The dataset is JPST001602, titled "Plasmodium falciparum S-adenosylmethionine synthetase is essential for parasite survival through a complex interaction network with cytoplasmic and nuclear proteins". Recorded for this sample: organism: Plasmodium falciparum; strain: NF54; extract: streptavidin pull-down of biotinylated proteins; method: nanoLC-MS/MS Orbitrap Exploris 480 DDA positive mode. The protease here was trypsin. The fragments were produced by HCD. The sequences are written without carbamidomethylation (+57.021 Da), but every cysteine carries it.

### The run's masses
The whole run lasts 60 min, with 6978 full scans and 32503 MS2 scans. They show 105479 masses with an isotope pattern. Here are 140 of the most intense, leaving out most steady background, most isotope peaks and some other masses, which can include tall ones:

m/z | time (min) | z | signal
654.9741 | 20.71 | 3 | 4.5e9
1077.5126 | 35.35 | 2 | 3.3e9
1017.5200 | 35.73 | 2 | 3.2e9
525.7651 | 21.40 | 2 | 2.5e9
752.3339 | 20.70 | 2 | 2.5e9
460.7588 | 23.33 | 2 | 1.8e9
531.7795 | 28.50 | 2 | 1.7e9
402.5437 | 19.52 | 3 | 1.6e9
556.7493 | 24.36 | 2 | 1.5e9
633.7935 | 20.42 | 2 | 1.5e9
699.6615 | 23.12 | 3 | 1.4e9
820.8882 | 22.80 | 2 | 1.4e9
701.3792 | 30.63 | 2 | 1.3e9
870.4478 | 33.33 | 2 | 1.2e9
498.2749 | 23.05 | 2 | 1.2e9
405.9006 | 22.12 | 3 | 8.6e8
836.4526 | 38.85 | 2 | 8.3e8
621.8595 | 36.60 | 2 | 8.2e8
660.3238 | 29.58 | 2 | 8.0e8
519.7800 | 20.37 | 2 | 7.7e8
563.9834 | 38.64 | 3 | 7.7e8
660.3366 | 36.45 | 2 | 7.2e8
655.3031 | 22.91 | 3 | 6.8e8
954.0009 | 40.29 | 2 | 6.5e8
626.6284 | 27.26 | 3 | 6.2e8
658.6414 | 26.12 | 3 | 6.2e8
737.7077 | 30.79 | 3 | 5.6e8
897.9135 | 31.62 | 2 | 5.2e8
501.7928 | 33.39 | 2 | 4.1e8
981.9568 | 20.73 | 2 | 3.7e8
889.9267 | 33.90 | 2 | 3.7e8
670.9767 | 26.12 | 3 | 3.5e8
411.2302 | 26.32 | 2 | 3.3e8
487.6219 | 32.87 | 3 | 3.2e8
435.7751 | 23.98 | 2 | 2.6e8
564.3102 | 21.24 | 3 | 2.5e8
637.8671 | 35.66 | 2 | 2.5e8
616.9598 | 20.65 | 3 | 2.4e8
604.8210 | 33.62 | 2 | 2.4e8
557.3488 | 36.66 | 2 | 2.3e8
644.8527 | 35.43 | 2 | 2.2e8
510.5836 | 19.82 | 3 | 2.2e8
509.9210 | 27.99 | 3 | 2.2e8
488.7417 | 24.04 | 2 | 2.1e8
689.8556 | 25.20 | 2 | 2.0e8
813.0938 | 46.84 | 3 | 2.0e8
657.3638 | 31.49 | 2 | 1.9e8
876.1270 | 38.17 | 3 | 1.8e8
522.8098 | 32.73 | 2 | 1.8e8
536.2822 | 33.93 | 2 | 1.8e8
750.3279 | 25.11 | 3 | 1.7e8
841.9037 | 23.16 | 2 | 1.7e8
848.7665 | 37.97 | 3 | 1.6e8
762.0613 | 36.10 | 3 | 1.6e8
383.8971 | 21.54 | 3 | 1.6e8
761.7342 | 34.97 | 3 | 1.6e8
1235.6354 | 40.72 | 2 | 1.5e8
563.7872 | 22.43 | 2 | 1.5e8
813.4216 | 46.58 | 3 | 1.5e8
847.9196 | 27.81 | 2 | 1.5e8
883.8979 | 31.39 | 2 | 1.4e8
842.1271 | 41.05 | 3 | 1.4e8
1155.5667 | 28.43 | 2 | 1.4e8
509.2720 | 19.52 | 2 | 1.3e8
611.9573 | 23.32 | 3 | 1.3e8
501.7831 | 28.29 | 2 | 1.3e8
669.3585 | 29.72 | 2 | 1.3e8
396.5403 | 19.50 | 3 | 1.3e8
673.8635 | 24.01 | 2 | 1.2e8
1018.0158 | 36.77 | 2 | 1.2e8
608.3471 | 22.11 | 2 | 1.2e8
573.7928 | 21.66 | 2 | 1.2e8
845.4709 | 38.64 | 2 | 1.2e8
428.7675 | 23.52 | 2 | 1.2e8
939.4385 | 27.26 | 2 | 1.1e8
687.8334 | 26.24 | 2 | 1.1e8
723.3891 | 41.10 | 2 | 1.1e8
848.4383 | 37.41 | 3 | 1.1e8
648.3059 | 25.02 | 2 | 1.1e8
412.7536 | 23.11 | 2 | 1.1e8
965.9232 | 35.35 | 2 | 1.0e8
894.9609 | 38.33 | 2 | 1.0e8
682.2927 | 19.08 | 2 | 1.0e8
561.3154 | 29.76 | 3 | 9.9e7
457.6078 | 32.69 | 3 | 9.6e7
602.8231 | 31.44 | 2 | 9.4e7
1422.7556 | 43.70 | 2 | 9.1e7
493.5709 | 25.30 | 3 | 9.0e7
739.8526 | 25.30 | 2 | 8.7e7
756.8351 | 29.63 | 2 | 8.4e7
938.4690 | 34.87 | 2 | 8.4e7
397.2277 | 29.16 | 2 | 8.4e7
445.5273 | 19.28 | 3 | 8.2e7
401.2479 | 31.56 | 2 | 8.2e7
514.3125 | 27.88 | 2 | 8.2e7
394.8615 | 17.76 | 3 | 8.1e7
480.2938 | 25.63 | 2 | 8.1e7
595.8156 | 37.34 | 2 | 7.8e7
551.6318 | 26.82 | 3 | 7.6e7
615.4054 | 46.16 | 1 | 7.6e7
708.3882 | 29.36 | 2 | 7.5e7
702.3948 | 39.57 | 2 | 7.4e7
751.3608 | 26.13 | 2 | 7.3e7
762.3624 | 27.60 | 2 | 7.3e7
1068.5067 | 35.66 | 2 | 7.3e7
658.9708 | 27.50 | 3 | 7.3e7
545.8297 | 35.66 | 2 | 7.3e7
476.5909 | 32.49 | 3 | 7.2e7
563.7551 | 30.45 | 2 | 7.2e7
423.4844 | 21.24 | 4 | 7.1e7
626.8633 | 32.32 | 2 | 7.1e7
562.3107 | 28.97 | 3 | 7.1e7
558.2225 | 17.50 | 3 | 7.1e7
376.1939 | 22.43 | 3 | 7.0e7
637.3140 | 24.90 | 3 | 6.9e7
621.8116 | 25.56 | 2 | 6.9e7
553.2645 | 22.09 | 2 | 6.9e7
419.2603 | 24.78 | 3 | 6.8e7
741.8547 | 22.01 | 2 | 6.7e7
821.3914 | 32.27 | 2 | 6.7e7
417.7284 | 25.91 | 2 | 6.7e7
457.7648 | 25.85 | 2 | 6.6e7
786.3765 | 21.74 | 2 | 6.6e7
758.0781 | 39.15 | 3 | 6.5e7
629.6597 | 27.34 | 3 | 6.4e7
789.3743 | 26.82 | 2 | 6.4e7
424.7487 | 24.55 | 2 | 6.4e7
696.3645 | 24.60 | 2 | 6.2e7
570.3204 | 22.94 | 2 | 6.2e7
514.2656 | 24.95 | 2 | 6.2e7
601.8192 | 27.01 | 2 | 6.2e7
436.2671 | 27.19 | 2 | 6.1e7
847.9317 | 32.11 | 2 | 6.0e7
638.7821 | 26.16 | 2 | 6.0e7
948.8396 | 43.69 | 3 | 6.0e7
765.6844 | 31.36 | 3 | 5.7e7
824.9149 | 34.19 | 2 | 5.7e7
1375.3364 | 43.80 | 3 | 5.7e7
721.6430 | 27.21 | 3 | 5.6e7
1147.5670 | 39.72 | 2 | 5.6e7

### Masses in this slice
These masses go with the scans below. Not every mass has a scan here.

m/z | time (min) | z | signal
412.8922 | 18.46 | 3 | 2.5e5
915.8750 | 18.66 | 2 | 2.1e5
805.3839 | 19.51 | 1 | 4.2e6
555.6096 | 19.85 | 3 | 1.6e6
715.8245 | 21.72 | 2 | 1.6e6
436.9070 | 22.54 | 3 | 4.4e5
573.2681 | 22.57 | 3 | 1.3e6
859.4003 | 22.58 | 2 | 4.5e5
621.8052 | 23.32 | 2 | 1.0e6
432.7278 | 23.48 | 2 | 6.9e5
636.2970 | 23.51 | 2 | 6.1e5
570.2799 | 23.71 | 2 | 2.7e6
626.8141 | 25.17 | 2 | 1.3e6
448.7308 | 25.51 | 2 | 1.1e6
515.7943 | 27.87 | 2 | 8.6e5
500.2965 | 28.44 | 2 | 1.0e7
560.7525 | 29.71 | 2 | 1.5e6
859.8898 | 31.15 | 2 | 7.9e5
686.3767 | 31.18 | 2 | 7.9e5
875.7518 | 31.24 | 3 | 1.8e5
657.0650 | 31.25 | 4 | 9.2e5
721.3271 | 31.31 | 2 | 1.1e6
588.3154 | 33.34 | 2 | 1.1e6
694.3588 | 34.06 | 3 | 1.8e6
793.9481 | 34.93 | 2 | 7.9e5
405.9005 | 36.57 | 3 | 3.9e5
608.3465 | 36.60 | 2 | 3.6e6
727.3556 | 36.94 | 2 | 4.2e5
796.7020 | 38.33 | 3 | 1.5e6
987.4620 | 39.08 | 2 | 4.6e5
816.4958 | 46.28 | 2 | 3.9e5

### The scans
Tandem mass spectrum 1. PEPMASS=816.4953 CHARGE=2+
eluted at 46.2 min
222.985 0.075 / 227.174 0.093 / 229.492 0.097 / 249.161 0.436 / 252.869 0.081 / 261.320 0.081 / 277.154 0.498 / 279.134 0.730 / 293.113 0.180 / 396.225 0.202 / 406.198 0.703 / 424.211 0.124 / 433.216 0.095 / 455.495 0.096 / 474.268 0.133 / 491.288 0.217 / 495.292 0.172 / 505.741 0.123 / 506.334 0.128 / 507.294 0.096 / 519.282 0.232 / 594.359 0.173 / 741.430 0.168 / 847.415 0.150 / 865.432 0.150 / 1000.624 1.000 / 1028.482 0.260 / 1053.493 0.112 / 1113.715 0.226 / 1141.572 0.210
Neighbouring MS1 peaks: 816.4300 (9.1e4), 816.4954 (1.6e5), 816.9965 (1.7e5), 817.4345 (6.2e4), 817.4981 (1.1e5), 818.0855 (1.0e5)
Ion assignments: IL internal 227.174; a2 249.161; b2 277.154; YE internal 293.113; PGLQ internal 396.225; b3 406.198; a4 491.288; PGLQV internal 495.292; y4 506.334; b4 519.282; PGLQVV internal 594.359; y9 1000.624; y10 1113.715
Likeliest peptide: IYEILPGLQVVFIK
How sure: 90%

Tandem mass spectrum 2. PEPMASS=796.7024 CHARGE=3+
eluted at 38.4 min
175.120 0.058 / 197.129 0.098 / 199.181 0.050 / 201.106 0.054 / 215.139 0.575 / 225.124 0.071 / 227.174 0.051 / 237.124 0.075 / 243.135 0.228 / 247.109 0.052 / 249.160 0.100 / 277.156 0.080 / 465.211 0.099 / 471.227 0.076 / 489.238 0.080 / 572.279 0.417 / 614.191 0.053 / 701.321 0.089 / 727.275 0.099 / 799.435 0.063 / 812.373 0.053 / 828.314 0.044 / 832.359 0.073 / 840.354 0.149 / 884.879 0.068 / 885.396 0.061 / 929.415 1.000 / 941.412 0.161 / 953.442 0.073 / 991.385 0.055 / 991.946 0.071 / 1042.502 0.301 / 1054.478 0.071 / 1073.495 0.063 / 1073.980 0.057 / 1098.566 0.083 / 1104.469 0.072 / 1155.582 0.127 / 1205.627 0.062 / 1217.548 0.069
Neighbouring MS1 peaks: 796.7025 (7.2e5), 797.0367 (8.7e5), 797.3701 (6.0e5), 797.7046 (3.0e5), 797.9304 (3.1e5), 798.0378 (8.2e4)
Ion assignments: y1 175.120; LL-CO internal 199.181; a2 215.139; b2-H2O 225.124; LL internal 227.174; b2 243.135; LY-CO internal 249.160; LY internal 277.156; y8++ 465.211; LPME internal 471.227; b4-H2O 489.238; y5 572.279; y6 701.321; y7 832.359; y15++ 884.879; y8 929.415; y16++ 941.412; y17++ 991.946; y9 1042.502; y18++ 1073.495; y10 1155.582
Likeliest peptide: ELYTLDDMDHLLPMEPGNER
How sure: 99%

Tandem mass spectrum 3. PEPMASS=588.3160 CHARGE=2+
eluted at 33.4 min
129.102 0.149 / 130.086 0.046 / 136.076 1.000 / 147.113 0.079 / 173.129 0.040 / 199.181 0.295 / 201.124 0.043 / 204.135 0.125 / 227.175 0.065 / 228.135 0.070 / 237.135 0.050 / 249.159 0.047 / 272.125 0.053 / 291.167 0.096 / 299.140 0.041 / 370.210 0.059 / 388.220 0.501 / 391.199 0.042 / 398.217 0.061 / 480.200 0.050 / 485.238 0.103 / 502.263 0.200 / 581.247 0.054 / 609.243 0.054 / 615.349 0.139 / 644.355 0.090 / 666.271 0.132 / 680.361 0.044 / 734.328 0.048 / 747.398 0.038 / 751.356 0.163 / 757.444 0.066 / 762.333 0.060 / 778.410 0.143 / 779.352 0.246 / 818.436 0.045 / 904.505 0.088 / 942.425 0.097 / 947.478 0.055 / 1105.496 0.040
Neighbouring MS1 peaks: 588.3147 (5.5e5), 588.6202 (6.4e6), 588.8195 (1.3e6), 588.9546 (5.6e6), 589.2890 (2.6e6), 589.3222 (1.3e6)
Ion assignments: y1-H2O 129.102; y1-NH3 130.086; y1 147.113; y2 204.135; b3 272.125; y4 398.217; y6 644.355; y7 757.444; b7 778.410; y8 904.505
Likeliest peptide: N(deam)GVFLFVHGGK
How sure: 95%

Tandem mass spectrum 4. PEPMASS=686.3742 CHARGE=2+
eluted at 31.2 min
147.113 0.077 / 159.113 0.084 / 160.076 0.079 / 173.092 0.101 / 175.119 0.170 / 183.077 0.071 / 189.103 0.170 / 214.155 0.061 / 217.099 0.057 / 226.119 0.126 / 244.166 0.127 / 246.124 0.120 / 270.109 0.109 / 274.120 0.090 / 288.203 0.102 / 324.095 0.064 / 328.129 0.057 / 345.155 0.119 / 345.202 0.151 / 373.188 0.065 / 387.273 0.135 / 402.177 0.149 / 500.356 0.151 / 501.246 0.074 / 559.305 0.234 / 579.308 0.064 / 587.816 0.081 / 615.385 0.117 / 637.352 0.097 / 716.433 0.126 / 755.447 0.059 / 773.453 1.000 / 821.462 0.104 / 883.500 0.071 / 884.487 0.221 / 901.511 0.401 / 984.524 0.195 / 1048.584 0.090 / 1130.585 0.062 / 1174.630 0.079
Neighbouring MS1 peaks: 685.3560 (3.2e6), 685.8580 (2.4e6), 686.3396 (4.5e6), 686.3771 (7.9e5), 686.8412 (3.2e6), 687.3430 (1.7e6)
Ion assignments: y1 147.113; a2 214.155; y11 1130.585
Likeliest peptide: QLGGANNMVNILK
How sure: 60%
Not ruled out: none of these - 40%

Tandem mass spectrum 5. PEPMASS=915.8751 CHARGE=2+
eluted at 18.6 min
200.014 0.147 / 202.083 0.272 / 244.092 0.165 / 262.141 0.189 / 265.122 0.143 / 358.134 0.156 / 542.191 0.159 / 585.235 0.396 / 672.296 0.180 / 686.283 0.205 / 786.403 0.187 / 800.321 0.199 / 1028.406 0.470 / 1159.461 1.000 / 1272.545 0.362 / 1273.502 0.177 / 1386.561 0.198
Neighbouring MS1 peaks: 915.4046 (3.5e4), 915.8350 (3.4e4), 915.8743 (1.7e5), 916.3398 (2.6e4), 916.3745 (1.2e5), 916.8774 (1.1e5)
Ion assignments: b2 202.083; DQ internal 244.092; y2 262.141; DQN internal 358.134; b5-NH3 542.191; y4 585.235; b6 672.296; y5 686.283; y6 800.321; y8 1028.406; y9 1159.461; y10 1272.545; y11 1386.561
Likeliest peptide: NSDQNIMNNNTCYDK
How sure: 99%

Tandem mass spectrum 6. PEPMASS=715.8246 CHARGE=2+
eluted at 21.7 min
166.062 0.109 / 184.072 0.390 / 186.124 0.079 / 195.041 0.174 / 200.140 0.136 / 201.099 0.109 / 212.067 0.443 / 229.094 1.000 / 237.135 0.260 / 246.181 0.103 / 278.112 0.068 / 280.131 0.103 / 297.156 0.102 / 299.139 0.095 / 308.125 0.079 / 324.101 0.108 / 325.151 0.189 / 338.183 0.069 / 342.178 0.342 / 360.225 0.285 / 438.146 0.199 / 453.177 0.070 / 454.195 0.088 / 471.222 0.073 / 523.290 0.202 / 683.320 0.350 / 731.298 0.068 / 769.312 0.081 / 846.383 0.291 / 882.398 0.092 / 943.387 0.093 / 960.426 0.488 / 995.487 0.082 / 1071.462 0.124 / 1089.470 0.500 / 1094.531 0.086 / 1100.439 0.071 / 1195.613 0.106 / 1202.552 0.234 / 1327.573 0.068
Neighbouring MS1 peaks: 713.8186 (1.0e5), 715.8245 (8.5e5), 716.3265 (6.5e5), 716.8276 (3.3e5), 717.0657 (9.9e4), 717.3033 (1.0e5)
Ion assignments: a2 201.099; b2-NH3 212.067; b2 229.094; y2 246.181; NY internal 278.112; YC internal 324.101; b3-NH3 325.151; b3 342.178; y3 360.225; NYC internal 438.146; b4-NH3 454.195; b4 471.222; y4 523.290; y5 683.320; b6-NH3 731.298; y6 846.383; y7 960.426; y8-H2O 1071.462; y8 1089.470; y9 1202.552
Likeliest peptide: NNLENYCYNVK
How sure: 99%

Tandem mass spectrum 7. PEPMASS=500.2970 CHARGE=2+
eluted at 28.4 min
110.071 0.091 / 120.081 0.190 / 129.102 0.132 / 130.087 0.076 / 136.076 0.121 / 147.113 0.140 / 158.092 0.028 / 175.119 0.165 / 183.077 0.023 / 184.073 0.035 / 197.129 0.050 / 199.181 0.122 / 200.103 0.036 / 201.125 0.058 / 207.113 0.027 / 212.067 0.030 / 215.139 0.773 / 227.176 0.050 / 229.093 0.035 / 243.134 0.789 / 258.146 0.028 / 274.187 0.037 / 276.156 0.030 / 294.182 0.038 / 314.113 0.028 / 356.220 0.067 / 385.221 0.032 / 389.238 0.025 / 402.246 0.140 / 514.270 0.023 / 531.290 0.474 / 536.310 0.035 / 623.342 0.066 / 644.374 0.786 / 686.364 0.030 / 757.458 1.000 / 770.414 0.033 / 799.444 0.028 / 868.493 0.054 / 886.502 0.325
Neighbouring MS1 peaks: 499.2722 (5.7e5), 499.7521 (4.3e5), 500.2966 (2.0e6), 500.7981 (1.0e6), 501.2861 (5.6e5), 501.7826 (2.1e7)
Ion assignments: y1-NH3 158.092; y1 175.119; IL-CO internal 199.181; a2 215.139; IL internal 227.176; b2 243.134; y2 274.187; b3 356.220; y3-NH3 385.221; y3 402.246; y4 531.290; y5 644.374; y6 757.458; y7-H2O 868.493; y7 886.502
Likeliest peptide: LEILEQVR
How sure: 99%

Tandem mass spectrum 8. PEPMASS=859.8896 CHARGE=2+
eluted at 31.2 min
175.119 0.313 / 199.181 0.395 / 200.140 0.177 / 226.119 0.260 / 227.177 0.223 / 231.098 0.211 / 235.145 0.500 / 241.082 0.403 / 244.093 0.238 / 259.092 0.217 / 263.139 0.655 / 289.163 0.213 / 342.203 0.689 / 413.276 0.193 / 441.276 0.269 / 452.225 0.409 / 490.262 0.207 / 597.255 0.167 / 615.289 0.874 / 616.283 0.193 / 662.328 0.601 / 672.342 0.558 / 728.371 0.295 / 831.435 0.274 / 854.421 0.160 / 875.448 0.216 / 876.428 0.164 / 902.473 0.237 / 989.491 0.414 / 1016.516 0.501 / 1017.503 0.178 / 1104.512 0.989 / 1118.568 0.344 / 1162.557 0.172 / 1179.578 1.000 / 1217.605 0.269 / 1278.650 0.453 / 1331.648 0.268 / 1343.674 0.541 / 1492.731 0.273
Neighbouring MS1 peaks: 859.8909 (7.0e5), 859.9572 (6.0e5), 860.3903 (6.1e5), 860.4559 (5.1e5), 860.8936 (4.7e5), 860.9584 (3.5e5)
Ion assignments: y1 175.119; a2 231.098; b2-H2O 241.082; b2 259.092; y2 289.163; y3 452.225; b5-H2O 597.255; y4 615.289; y5 728.371; y6 875.448; y7 989.491; y8 1104.512; y9 1217.605; y10 1331.648
Likeliest peptide: EEENIDNFIYYNR
How sure: 99%

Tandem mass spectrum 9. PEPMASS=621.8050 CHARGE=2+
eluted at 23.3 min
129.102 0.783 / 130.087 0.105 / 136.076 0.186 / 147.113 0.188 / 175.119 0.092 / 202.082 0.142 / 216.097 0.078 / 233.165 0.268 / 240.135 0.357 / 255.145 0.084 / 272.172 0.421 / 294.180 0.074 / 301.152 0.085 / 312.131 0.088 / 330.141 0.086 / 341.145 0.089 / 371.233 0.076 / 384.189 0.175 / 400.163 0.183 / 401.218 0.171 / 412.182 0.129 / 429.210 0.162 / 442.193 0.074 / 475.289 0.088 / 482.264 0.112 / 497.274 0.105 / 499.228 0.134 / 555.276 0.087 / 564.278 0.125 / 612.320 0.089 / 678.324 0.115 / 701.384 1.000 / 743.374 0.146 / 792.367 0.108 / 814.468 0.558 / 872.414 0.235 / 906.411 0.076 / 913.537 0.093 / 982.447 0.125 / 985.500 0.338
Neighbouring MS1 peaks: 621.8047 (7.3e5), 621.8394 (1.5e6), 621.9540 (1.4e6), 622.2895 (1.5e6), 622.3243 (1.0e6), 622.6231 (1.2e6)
Ion assignments: y1-H2O 129.102; y1-NH3 130.087; imm. Y 136.076; y1 147.113; a2 233.165; b4-H2O 429.210; b9 982.447
Likeliest peptide: FIDASVGYENK
How sure: 60%
Not ruled out: none of these - 40%
Apparently also in the isolation window: FDHVITNMNNNYEPR/3 at m/z 621.95, with y1 175.119; y2 272.172; b3 400.163; b4 499.228; y4 564.278; y5 678.324; y6 792.367; y7 906.411

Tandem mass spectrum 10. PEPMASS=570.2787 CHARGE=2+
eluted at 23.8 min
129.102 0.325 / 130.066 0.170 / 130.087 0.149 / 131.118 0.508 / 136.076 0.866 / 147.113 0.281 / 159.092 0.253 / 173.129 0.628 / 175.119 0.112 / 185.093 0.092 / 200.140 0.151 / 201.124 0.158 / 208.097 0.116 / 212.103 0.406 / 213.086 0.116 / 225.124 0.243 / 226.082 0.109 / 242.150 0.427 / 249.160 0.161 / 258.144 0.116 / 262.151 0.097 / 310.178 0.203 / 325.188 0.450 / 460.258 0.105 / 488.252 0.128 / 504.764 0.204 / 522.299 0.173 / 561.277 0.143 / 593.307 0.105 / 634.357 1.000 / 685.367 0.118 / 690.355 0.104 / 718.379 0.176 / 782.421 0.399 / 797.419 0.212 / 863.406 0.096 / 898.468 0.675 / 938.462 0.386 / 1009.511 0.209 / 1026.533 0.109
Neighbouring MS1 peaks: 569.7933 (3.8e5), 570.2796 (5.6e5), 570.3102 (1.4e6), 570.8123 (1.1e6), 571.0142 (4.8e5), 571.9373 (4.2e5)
Ion assignments: imm. Y 136.076; y1 175.119; b2-NH3 226.082; y2 262.151; y4 522.299; precursor-H2O++ 561.277; y5 685.367; y6 782.421
Likeliest peptide: QNDPYFISR
How sure: 99%

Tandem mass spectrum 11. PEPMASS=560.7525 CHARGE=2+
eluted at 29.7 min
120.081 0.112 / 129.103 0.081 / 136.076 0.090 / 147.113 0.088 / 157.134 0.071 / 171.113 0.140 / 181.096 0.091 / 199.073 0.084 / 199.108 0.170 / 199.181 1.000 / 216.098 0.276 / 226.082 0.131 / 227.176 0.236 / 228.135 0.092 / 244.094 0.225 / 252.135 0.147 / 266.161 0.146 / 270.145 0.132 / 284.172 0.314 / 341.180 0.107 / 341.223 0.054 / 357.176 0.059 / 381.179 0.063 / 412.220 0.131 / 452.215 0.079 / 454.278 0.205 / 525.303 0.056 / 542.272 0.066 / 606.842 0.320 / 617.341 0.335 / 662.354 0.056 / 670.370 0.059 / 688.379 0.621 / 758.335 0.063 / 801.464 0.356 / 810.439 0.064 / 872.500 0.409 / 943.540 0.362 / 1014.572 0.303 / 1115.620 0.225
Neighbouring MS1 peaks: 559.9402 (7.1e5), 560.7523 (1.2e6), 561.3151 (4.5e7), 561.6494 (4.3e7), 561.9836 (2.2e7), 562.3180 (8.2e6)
Ion assignments: imm. F 120.081; y1-H2O 129.103; y1 147.113; b2-NH3 199.073; b2 216.098; y6 758.335
Likeliest peptide: NTFFFDDSK
How sure: 90%
Apparently also in the isolation window: IINEPTAAAIAYGLHK/3 at m/z 561.32, with b2 227.176; y2 284.172; y4 454.278; y5 617.341; y6 688.379; y7 801.464; b8 810.439; y8 872.500; y9 943.540; y10 1014.572; y11 1115.620

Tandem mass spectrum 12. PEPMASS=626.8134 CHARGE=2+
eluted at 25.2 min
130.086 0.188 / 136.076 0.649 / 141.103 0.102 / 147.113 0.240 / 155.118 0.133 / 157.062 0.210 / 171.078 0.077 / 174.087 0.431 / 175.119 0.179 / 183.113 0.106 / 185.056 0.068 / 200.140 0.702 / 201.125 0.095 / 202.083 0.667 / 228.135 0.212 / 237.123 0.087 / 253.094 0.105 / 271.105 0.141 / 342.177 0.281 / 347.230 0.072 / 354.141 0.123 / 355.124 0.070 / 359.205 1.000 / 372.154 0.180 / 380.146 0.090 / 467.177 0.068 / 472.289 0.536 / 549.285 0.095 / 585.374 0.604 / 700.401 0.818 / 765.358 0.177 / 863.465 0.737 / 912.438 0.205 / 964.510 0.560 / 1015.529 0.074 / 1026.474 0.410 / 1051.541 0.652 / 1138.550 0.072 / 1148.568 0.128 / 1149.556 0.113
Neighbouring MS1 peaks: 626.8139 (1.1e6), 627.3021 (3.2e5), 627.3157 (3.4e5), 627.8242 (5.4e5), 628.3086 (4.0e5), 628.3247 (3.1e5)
Ion assignments: imm. Y 136.076; a2 174.087; y1 175.119; b2-NH3 185.056; b2 202.083; b3-H2O 271.105; y3-NH3 342.177; y3 359.205; b4-H2O 372.154; TYD internal 380.146; STYD internal 467.177; y4 472.289; y5 585.374; y6 700.401; y7 863.465; y8 964.510; y9 1051.541
Likeliest peptide: NSSTYDIIPSR
How sure: 99%
Apparently also in the isolation window: NINFTDSDSLK/2 at m/z 627.31, with y1 147.113; b2 228.135; y3 347.230; y5 549.285; y8 912.438; y9 1026.474

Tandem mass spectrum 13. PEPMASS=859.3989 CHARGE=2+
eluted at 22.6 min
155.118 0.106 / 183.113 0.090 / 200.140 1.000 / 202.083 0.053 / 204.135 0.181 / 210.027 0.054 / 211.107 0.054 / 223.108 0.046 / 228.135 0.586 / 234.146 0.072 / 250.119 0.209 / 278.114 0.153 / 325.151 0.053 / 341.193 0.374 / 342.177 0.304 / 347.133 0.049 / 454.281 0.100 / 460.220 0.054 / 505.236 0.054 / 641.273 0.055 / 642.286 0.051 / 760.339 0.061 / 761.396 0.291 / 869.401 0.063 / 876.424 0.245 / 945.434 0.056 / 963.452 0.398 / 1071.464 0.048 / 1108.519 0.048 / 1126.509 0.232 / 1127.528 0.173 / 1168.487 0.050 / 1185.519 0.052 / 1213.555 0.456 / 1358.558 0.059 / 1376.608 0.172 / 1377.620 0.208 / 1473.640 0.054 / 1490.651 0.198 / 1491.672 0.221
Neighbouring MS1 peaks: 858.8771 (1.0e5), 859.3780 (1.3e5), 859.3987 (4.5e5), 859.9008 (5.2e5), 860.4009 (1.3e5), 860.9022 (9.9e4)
Ion assignments: a2 200.140; y2 204.135; b2-NH3 211.107; b2 228.135; NY-CO internal 250.119; NY internal 278.114; b3-NH3 325.151; y3 341.193; b3 342.177; y4 454.281; b4 505.236; y7 761.396; y8 876.424; y9-H2O 945.434; y9 963.452; y10-H2O 1108.519; y10 1126.509; y11 1213.555; y12 1376.608; b12 1377.620; y13-NH3 1473.640; y13 1490.651
Likeliest peptide: NINYSYSN(deam)GSYLHGK
How sure: 99%

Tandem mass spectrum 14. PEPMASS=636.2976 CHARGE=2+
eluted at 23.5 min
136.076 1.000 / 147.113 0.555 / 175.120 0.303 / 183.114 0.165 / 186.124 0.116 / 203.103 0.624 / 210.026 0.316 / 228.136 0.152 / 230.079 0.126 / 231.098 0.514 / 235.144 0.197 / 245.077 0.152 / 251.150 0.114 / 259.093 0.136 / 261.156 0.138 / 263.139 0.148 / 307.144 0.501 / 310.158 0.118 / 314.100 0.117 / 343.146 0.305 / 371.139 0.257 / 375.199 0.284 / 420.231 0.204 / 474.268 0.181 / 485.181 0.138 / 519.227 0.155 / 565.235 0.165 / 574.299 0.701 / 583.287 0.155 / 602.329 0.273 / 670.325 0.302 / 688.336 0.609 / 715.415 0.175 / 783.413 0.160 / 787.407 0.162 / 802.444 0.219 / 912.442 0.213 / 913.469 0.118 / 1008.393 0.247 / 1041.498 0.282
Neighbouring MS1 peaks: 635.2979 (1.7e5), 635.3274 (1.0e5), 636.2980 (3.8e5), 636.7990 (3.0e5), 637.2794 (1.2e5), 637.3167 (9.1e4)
Ion assignments: imm. Y 136.076; y1 147.113; a2 203.103; b2 231.098; EE internal 259.093; y2 307.144; y3 420.231; y4 583.287; y5 670.325; y6 783.413; y7 912.442; y8 1041.498
Likeliest peptide: TEEELSYICK
How sure: 99%

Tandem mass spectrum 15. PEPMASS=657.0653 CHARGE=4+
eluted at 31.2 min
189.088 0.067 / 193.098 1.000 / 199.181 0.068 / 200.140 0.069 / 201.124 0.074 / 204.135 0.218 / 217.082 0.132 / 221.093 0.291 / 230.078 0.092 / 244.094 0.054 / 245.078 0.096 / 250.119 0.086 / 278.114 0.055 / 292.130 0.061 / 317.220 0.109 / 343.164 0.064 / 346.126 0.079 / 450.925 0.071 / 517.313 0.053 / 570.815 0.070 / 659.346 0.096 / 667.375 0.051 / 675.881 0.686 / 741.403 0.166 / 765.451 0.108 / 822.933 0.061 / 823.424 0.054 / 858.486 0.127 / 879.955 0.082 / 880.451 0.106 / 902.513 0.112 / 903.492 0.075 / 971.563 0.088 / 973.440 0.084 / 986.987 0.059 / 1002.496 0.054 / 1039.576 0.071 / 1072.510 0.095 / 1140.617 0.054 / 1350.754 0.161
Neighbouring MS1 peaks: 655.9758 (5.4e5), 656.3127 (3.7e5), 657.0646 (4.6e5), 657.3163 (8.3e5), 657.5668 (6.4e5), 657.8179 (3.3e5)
Ion assignments: TD-CO internal 189.088; a2 193.098; y2 204.135; TD internal 217.082; b2 221.093; EN internal 244.094; DE internal 245.078; NY-CO internal 250.119; NY internal 278.114; b3 292.130; y3 317.220; TDE internal 346.126; y12+++ 450.925; y10++ 570.815; y12-NH3++ 667.375; y12++ 675.881; y13++ 741.403; y7 765.451; y14++ 822.933; y15++ 879.955; y15++ M+1 880.451; y8 902.513; y9 1039.576; y10 1140.617; y12 1350.754
Likeliest peptide: GYATDETENYMPLTHHYATLLGK
How sure: 99%

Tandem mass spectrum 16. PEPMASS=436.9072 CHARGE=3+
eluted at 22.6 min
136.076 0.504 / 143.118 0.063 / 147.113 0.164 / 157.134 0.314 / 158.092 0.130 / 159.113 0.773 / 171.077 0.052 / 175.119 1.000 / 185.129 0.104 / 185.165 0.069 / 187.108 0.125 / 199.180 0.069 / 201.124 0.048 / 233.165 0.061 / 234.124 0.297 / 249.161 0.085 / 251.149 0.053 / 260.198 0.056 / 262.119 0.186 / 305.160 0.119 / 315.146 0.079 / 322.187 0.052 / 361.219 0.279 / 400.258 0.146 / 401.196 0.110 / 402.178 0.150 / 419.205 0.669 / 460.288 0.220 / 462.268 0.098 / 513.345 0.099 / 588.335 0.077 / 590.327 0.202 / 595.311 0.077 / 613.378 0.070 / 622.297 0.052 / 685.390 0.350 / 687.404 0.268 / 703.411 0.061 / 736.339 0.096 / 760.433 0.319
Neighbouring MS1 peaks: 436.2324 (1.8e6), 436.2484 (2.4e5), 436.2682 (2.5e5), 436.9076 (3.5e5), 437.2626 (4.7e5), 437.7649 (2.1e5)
Ion assignments: y1-NH3 158.092; y1 175.119; y3 361.219; y4 460.288; b5 622.297; b6 736.339
Likeliest peptide: NQHLENIVSVR
How sure: 99%

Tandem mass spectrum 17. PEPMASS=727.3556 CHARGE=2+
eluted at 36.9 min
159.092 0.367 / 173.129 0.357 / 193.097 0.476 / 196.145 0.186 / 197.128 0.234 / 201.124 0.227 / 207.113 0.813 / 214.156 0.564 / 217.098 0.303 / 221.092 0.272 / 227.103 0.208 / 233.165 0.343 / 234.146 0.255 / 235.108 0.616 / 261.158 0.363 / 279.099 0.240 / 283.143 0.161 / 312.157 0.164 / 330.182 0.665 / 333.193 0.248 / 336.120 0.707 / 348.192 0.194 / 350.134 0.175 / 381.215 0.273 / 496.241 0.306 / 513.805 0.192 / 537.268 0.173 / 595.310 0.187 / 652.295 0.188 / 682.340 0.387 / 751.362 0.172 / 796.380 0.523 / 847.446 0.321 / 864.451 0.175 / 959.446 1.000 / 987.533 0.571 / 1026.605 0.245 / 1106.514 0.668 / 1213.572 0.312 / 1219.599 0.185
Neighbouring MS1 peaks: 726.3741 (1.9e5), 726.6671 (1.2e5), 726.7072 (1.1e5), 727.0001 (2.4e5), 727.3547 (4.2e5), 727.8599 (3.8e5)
Ion assignments: SL-CO internal 173.129; SL internal 201.124; a2 207.113; b2-H2O 217.098; LF-CO internal 233.165; y2 234.146; b2 235.108; LF internal 261.158; b3-H2O 330.182; b3 348.192; DFS internal 350.134; y3 381.215; y4 496.241; y5 595.310; y6 682.340; y7 796.380; y8 959.446; y9 1106.514; y10 1219.599
Likeliest peptide: FSLFYNSVDFSK
How sure: 99%

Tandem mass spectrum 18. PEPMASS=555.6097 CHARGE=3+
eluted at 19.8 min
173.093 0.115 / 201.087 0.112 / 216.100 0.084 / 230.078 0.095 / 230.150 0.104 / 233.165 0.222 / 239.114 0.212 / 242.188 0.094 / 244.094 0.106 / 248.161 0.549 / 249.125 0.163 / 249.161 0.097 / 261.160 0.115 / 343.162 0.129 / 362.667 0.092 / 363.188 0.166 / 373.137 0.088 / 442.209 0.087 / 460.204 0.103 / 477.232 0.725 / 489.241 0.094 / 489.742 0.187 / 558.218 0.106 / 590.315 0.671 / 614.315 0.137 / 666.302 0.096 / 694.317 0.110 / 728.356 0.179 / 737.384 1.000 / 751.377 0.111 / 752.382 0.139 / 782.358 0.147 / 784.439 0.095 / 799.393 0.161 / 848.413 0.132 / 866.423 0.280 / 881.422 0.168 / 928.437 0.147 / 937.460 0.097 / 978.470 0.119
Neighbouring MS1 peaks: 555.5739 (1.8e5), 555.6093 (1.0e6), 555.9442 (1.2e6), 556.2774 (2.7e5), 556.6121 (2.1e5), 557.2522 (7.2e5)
Ion assignments: y3-H2O++ 173.093; AE internal 201.087; NE-CO internal 216.100; ND internal 230.078; y2-H2O 230.150; FI-CO internal 233.165; y4++ 239.114; b2 242.188; NE internal 244.094; y2 248.161; FI internal 261.160; IND internal 343.162; y3 363.188; NEE internal 373.137; y4-NH3 460.204; y4 477.232; y5 590.315; b5 614.315; b6 728.356; y6 737.384; b7-NH3 782.358; b7 799.393; y7-H2O 848.413; y7 866.423; b8 928.437; y8 937.460
Likeliest peptide: LKNEENAEFINDTK
How sure: 99%

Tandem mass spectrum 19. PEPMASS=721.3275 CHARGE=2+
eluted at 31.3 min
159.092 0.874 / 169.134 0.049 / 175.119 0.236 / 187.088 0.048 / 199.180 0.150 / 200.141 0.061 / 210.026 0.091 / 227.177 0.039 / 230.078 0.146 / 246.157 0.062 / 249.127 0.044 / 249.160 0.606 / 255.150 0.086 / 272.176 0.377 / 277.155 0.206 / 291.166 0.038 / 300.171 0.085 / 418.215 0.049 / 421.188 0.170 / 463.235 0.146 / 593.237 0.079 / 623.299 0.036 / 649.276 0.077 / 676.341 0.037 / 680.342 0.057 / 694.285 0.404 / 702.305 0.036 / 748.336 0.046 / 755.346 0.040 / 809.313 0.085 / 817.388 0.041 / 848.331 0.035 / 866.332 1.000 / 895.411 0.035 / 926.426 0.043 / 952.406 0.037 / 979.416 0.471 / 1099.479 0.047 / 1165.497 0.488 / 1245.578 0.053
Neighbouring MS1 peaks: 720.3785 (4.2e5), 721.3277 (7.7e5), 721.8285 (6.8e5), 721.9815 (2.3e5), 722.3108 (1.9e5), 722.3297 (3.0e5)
Ion assignments: imm. W 159.092; y1 175.119; a2 249.160; IW-CO internal 272.176; b2 277.155; IW internal 300.171; y3 421.188; b3 463.235; y5 593.237; y6 694.285; y7 809.313; y8-H2O 848.331; y8 866.332; y9 979.416; y10 1165.497
Likeliest peptide: YIWIGDTGDMDR
How sure: 99%

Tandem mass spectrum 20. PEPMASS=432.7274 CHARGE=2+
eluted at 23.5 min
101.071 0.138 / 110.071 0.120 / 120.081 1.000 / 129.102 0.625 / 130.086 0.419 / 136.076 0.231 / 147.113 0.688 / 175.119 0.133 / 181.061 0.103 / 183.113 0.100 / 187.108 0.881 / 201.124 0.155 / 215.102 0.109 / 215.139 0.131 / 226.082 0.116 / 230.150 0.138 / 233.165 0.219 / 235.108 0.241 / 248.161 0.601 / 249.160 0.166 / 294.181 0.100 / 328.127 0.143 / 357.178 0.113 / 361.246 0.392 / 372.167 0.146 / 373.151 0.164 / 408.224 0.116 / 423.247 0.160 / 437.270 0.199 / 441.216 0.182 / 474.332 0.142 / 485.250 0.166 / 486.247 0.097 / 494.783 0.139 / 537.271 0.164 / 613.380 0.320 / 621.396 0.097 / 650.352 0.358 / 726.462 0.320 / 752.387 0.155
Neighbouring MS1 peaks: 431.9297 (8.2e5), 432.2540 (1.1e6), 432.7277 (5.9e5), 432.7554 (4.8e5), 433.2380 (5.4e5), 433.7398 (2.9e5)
Ion assignments: no ion series assigned
Likeliest peptide: not identified

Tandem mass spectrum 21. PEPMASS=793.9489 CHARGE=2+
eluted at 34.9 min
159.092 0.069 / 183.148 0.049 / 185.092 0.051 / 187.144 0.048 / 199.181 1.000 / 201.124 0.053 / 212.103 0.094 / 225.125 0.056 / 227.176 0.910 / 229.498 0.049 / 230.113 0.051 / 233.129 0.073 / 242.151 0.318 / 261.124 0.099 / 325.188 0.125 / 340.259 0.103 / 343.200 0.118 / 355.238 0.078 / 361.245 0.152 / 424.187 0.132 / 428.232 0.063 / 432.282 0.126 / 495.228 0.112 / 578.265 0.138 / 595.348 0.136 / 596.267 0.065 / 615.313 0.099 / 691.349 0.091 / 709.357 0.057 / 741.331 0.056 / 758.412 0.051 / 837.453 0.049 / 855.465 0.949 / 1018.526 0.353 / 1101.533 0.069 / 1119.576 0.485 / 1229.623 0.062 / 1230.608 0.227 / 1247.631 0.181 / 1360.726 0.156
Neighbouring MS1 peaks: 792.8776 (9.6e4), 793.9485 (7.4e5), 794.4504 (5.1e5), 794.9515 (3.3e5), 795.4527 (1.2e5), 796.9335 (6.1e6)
Ion assignments: a2 199.181; QT-H2O internal 212.103; b2 227.176; QT internal 230.113; YP-CO internal 233.129; LQ internal 242.151; YP internal 261.124; LQT-H2O internal 325.188; b3 340.259; LQT internal 343.200; LLQ internal 355.238; y3 361.245; YPY internal 424.187; y7++ 428.232; y4 432.282; PYYA internal 495.228; y5 595.348; y10-H2O++ 615.313; PYYATL internal 709.357; y6 758.412; y7-H2O 837.453; y7 855.465; y8 1018.526; y9 1119.576; y10-H2O 1229.623; y10-NH3 1230.608; y10 1247.631; y11 1360.726
Likeliest peptide: ILLQTYPYYATLK
How sure: 99%

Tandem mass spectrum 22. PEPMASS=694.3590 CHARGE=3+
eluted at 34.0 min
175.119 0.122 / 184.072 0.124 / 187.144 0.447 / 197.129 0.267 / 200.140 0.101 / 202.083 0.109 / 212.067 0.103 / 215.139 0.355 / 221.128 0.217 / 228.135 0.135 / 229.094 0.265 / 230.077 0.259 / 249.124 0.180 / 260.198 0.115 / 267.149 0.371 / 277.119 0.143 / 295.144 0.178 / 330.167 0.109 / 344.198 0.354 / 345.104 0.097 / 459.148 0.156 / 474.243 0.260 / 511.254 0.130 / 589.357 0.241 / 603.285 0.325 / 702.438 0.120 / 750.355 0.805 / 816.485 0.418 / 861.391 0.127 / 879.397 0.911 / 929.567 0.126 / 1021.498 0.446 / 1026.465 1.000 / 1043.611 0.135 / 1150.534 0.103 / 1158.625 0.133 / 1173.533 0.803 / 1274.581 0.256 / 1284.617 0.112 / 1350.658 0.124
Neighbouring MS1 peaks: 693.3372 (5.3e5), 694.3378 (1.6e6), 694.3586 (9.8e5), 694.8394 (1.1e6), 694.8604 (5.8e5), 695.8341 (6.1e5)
Ion assignments: y1 175.119; b2-NH3 212.067; b2 229.094; y8++ 511.254; y8 1021.498; y9 1150.534; y11 1350.658
Likeliest peptide: NNIYLISLEPEEESFKR
How sure: 90%

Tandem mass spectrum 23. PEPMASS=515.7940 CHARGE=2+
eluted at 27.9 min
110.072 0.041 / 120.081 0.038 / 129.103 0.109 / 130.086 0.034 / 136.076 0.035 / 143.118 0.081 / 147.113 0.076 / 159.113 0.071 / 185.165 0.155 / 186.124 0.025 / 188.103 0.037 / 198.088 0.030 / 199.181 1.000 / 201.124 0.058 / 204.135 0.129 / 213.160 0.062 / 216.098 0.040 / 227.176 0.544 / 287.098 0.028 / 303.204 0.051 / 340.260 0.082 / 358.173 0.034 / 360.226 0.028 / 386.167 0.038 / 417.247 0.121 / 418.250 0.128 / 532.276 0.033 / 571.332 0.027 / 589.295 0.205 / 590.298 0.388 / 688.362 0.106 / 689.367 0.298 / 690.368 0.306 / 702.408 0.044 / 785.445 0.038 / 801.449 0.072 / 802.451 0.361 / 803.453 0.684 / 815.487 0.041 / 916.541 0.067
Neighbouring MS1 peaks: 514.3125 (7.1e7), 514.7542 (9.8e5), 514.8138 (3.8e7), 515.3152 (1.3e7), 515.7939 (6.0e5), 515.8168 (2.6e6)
Ion assignments: y1-H2O 129.103; y1-NH3 130.086; y1 147.113; a2 188.103; b2-H2O 198.088; b2 216.098; y6 702.408; y7 815.487; y8 916.541
Likeliest peptide: NTIEEAILK
How sure: 90%
Apparently also in the isolation window: LILVGDGGVGK/2 at m/z 514.31, with y2 204.135; b2 227.176; y3 303.204; b3 340.260; y4 360.226; y5 417.247; y6 532.276; y7 589.295; y8 688.362; y9 801.449

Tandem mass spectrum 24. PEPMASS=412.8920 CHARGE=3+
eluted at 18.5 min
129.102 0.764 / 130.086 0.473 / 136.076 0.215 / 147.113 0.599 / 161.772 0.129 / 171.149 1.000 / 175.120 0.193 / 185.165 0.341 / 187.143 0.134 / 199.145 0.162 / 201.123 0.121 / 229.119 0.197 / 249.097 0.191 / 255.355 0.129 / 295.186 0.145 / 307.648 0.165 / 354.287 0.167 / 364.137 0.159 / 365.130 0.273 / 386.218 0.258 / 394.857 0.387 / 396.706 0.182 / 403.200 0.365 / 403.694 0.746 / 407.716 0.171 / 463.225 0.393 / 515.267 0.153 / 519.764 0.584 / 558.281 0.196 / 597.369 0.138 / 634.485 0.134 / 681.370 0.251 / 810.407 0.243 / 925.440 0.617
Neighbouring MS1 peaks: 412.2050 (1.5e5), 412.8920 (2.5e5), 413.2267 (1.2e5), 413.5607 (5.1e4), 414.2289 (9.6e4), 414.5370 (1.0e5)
Ion assignments: imm. Y 136.076; a2 171.149; y1 175.120; b2 199.145; y6-H2O++ 396.706; y7++ 463.225; y8++ 519.764; y5 681.370; y6 810.407; y7 925.440
Likeliest peptide: VVLDETNKYR
How sure: 99%

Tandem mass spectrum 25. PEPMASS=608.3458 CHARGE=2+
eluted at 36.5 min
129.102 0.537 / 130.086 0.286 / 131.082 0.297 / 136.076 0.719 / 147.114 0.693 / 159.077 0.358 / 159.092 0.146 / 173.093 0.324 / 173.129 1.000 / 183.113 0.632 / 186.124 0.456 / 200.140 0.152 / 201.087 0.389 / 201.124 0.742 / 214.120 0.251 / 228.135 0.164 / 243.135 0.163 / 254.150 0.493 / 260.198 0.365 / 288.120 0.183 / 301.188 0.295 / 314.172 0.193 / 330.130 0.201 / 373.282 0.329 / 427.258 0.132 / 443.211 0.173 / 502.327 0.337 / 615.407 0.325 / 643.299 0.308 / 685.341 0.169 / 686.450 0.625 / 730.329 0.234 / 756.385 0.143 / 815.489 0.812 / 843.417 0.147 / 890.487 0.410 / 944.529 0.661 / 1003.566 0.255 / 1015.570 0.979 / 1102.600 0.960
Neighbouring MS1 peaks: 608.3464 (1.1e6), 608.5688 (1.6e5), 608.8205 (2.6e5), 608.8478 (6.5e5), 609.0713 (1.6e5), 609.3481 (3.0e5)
Ion assignments: y1-H2O 129.102; y1-NH3 130.086; SA-CO internal 131.082; y1 147.114; SA internal 159.077; AE-CO internal 173.093; a2 173.129; b2-H2O 183.113; AE internal 201.087; b2 201.124; LE internal 243.135; b3-H2O 254.150; y2 260.198; SAE internal 288.120; EAL internal 314.172; AEE internal 330.130; y3 373.282; ALEI internal 427.258; EEAL internal 443.211; y4 502.327; y5 615.407; y6 686.450; y7 815.489; b8 843.417; y8 944.529; y9 1015.570; y10 1102.600
Likeliest peptide: LSAEEALEILK
How sure: 99%

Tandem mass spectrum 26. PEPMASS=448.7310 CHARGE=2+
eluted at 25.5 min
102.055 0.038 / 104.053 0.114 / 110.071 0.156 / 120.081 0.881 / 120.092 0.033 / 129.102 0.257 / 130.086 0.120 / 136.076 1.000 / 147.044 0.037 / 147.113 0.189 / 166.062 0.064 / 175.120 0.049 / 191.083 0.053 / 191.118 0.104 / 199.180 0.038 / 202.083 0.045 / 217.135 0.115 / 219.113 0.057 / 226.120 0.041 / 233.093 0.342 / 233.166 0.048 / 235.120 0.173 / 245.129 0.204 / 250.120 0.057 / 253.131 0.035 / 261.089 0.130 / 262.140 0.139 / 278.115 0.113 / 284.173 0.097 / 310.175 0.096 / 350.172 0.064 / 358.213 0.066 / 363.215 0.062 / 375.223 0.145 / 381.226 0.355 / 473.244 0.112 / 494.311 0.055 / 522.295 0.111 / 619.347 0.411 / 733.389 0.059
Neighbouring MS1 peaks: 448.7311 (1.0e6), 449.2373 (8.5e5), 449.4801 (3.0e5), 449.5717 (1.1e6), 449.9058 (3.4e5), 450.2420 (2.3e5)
Ion assignments: imm. F 120.081; y1-H2O 129.102; y1-NH3 130.086; imm. Y 136.076; y1 147.113; PF-CO internal 217.135; PF internal 245.129; a2 250.120; b2-NH3 261.089; y2 262.140; b2 278.115; y5++ 310.175; PFL internal 358.213; y3 375.223; PFLD internal 473.244; y4 522.295; y5 619.347; y6 733.389
Likeliest peptide: YNPFLDK
How sure: 99%

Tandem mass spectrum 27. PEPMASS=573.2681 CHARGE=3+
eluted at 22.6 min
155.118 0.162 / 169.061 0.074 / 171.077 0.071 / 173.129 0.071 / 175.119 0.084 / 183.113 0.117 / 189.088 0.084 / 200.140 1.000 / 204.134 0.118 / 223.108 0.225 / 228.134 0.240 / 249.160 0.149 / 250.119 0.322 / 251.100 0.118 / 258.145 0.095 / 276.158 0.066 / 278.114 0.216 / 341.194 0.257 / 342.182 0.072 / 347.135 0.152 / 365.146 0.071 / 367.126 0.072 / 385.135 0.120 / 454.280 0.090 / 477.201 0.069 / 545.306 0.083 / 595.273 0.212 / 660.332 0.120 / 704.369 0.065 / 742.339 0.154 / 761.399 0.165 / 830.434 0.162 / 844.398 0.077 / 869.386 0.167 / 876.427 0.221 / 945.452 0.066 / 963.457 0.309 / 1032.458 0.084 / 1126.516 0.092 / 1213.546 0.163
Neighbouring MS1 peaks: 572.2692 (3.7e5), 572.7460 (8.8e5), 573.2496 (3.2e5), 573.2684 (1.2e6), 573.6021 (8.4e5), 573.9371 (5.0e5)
The same neutral mass as scan 13, in a different charge state and at about the same time. Shared peaks include scan 13's y2, y3, y4, y7, y8, y9, y10 and y11.
Ion assignments: a2 200.140; y2 204.134; b2 228.134; NY-CO internal 250.119; NY internal 278.114; y3 341.194; b3 342.182; NYS-H2O internal 347.135; NYS internal 365.146; y4 454.280; y6 704.369; y7 761.399; y8 876.427; y9-H2O 945.452; y9 963.457; y10 1126.516; y11 1213.546
Likeliest peptide: NINYSYSN(deam)GSYLHGK
How sure: 99%

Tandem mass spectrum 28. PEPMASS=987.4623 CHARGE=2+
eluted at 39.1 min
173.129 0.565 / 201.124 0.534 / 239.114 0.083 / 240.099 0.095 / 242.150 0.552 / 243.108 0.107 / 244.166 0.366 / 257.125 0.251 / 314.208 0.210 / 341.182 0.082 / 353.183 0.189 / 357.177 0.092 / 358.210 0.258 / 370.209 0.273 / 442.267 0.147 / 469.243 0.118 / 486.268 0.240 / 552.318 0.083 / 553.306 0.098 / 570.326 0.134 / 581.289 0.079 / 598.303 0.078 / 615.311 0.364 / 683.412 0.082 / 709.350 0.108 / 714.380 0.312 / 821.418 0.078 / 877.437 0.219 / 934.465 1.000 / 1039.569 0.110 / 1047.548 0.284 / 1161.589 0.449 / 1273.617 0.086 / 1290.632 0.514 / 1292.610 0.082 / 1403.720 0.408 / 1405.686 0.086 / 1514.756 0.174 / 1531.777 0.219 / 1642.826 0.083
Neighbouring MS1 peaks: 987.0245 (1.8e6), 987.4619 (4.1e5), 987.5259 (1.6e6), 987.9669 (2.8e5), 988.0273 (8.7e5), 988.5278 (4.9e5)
Ion assignments: b2 243.108
Likeliest peptide: NQDEFMSYINMNNIIK
How sure: 60%
Not ruled out: none of these - 40%
Apparently also in the isolation window: SILQQLENLGYVEQNPK/2 at m/z 987.02, with b2 201.124; y2 244.166; b3 314.208; y3 358.210; b4 442.267; y4 486.268; b5 570.326; y5 615.311; b6 683.412; y6 714.380; y7 877.437; y8 934.465; y9 1047.548; y10 1161.589; y11 1290.632; y12 1403.720; y13 1531.777

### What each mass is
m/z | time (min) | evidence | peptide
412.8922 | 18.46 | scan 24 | VVLDETNKYR
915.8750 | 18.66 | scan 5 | NSDQNIMNNNTCYDK
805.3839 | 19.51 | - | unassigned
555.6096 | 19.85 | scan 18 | LKNEENAEFINDTK
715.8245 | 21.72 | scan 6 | NNLENYCYNVK
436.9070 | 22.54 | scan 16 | NQHLENIVSVR
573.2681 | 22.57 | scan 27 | NINYSYSN(deam)GSYLHGK
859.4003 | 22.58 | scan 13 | NINYSYSN(deam)GSYLHGK
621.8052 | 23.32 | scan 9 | FIDASVGYENK (uncertain)
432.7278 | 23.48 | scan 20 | unassigned
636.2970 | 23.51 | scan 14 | TEEELSYICK
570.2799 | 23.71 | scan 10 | QNDPYFISR
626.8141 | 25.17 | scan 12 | NSSTYDIIPSR
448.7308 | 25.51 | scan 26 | YNPFLDK
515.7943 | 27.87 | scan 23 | NTIEEAILK
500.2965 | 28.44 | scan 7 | LEILEQVR
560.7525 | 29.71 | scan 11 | NTFFFDDSK
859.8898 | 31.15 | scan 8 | EEENIDNFIYYNR
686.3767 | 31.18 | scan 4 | QLGGANNMVNILK (uncertain)
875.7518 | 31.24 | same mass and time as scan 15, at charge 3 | GYATDETENYMPLTHHYATLLGK
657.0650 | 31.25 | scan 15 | GYATDETENYMPLTHHYATLLGK
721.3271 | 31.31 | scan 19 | YIWIGDTGDMDR
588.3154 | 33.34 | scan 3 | N(deam)GVFLFVHGGK
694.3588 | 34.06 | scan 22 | NNIYLISLEPEEESFKR
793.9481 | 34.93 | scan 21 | ILLQTYPYYATLK
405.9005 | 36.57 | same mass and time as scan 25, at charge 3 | LSAEEALEILK
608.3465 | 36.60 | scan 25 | LSAEEALEILK
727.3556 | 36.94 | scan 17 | FSLFYNSVDFSK
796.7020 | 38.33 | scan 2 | ELYTLDDMDHLLPMEPGNER
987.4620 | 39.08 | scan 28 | NQDEFMSYINMNNIIK (uncertain)
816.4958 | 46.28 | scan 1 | IYEILPGLQVVFIK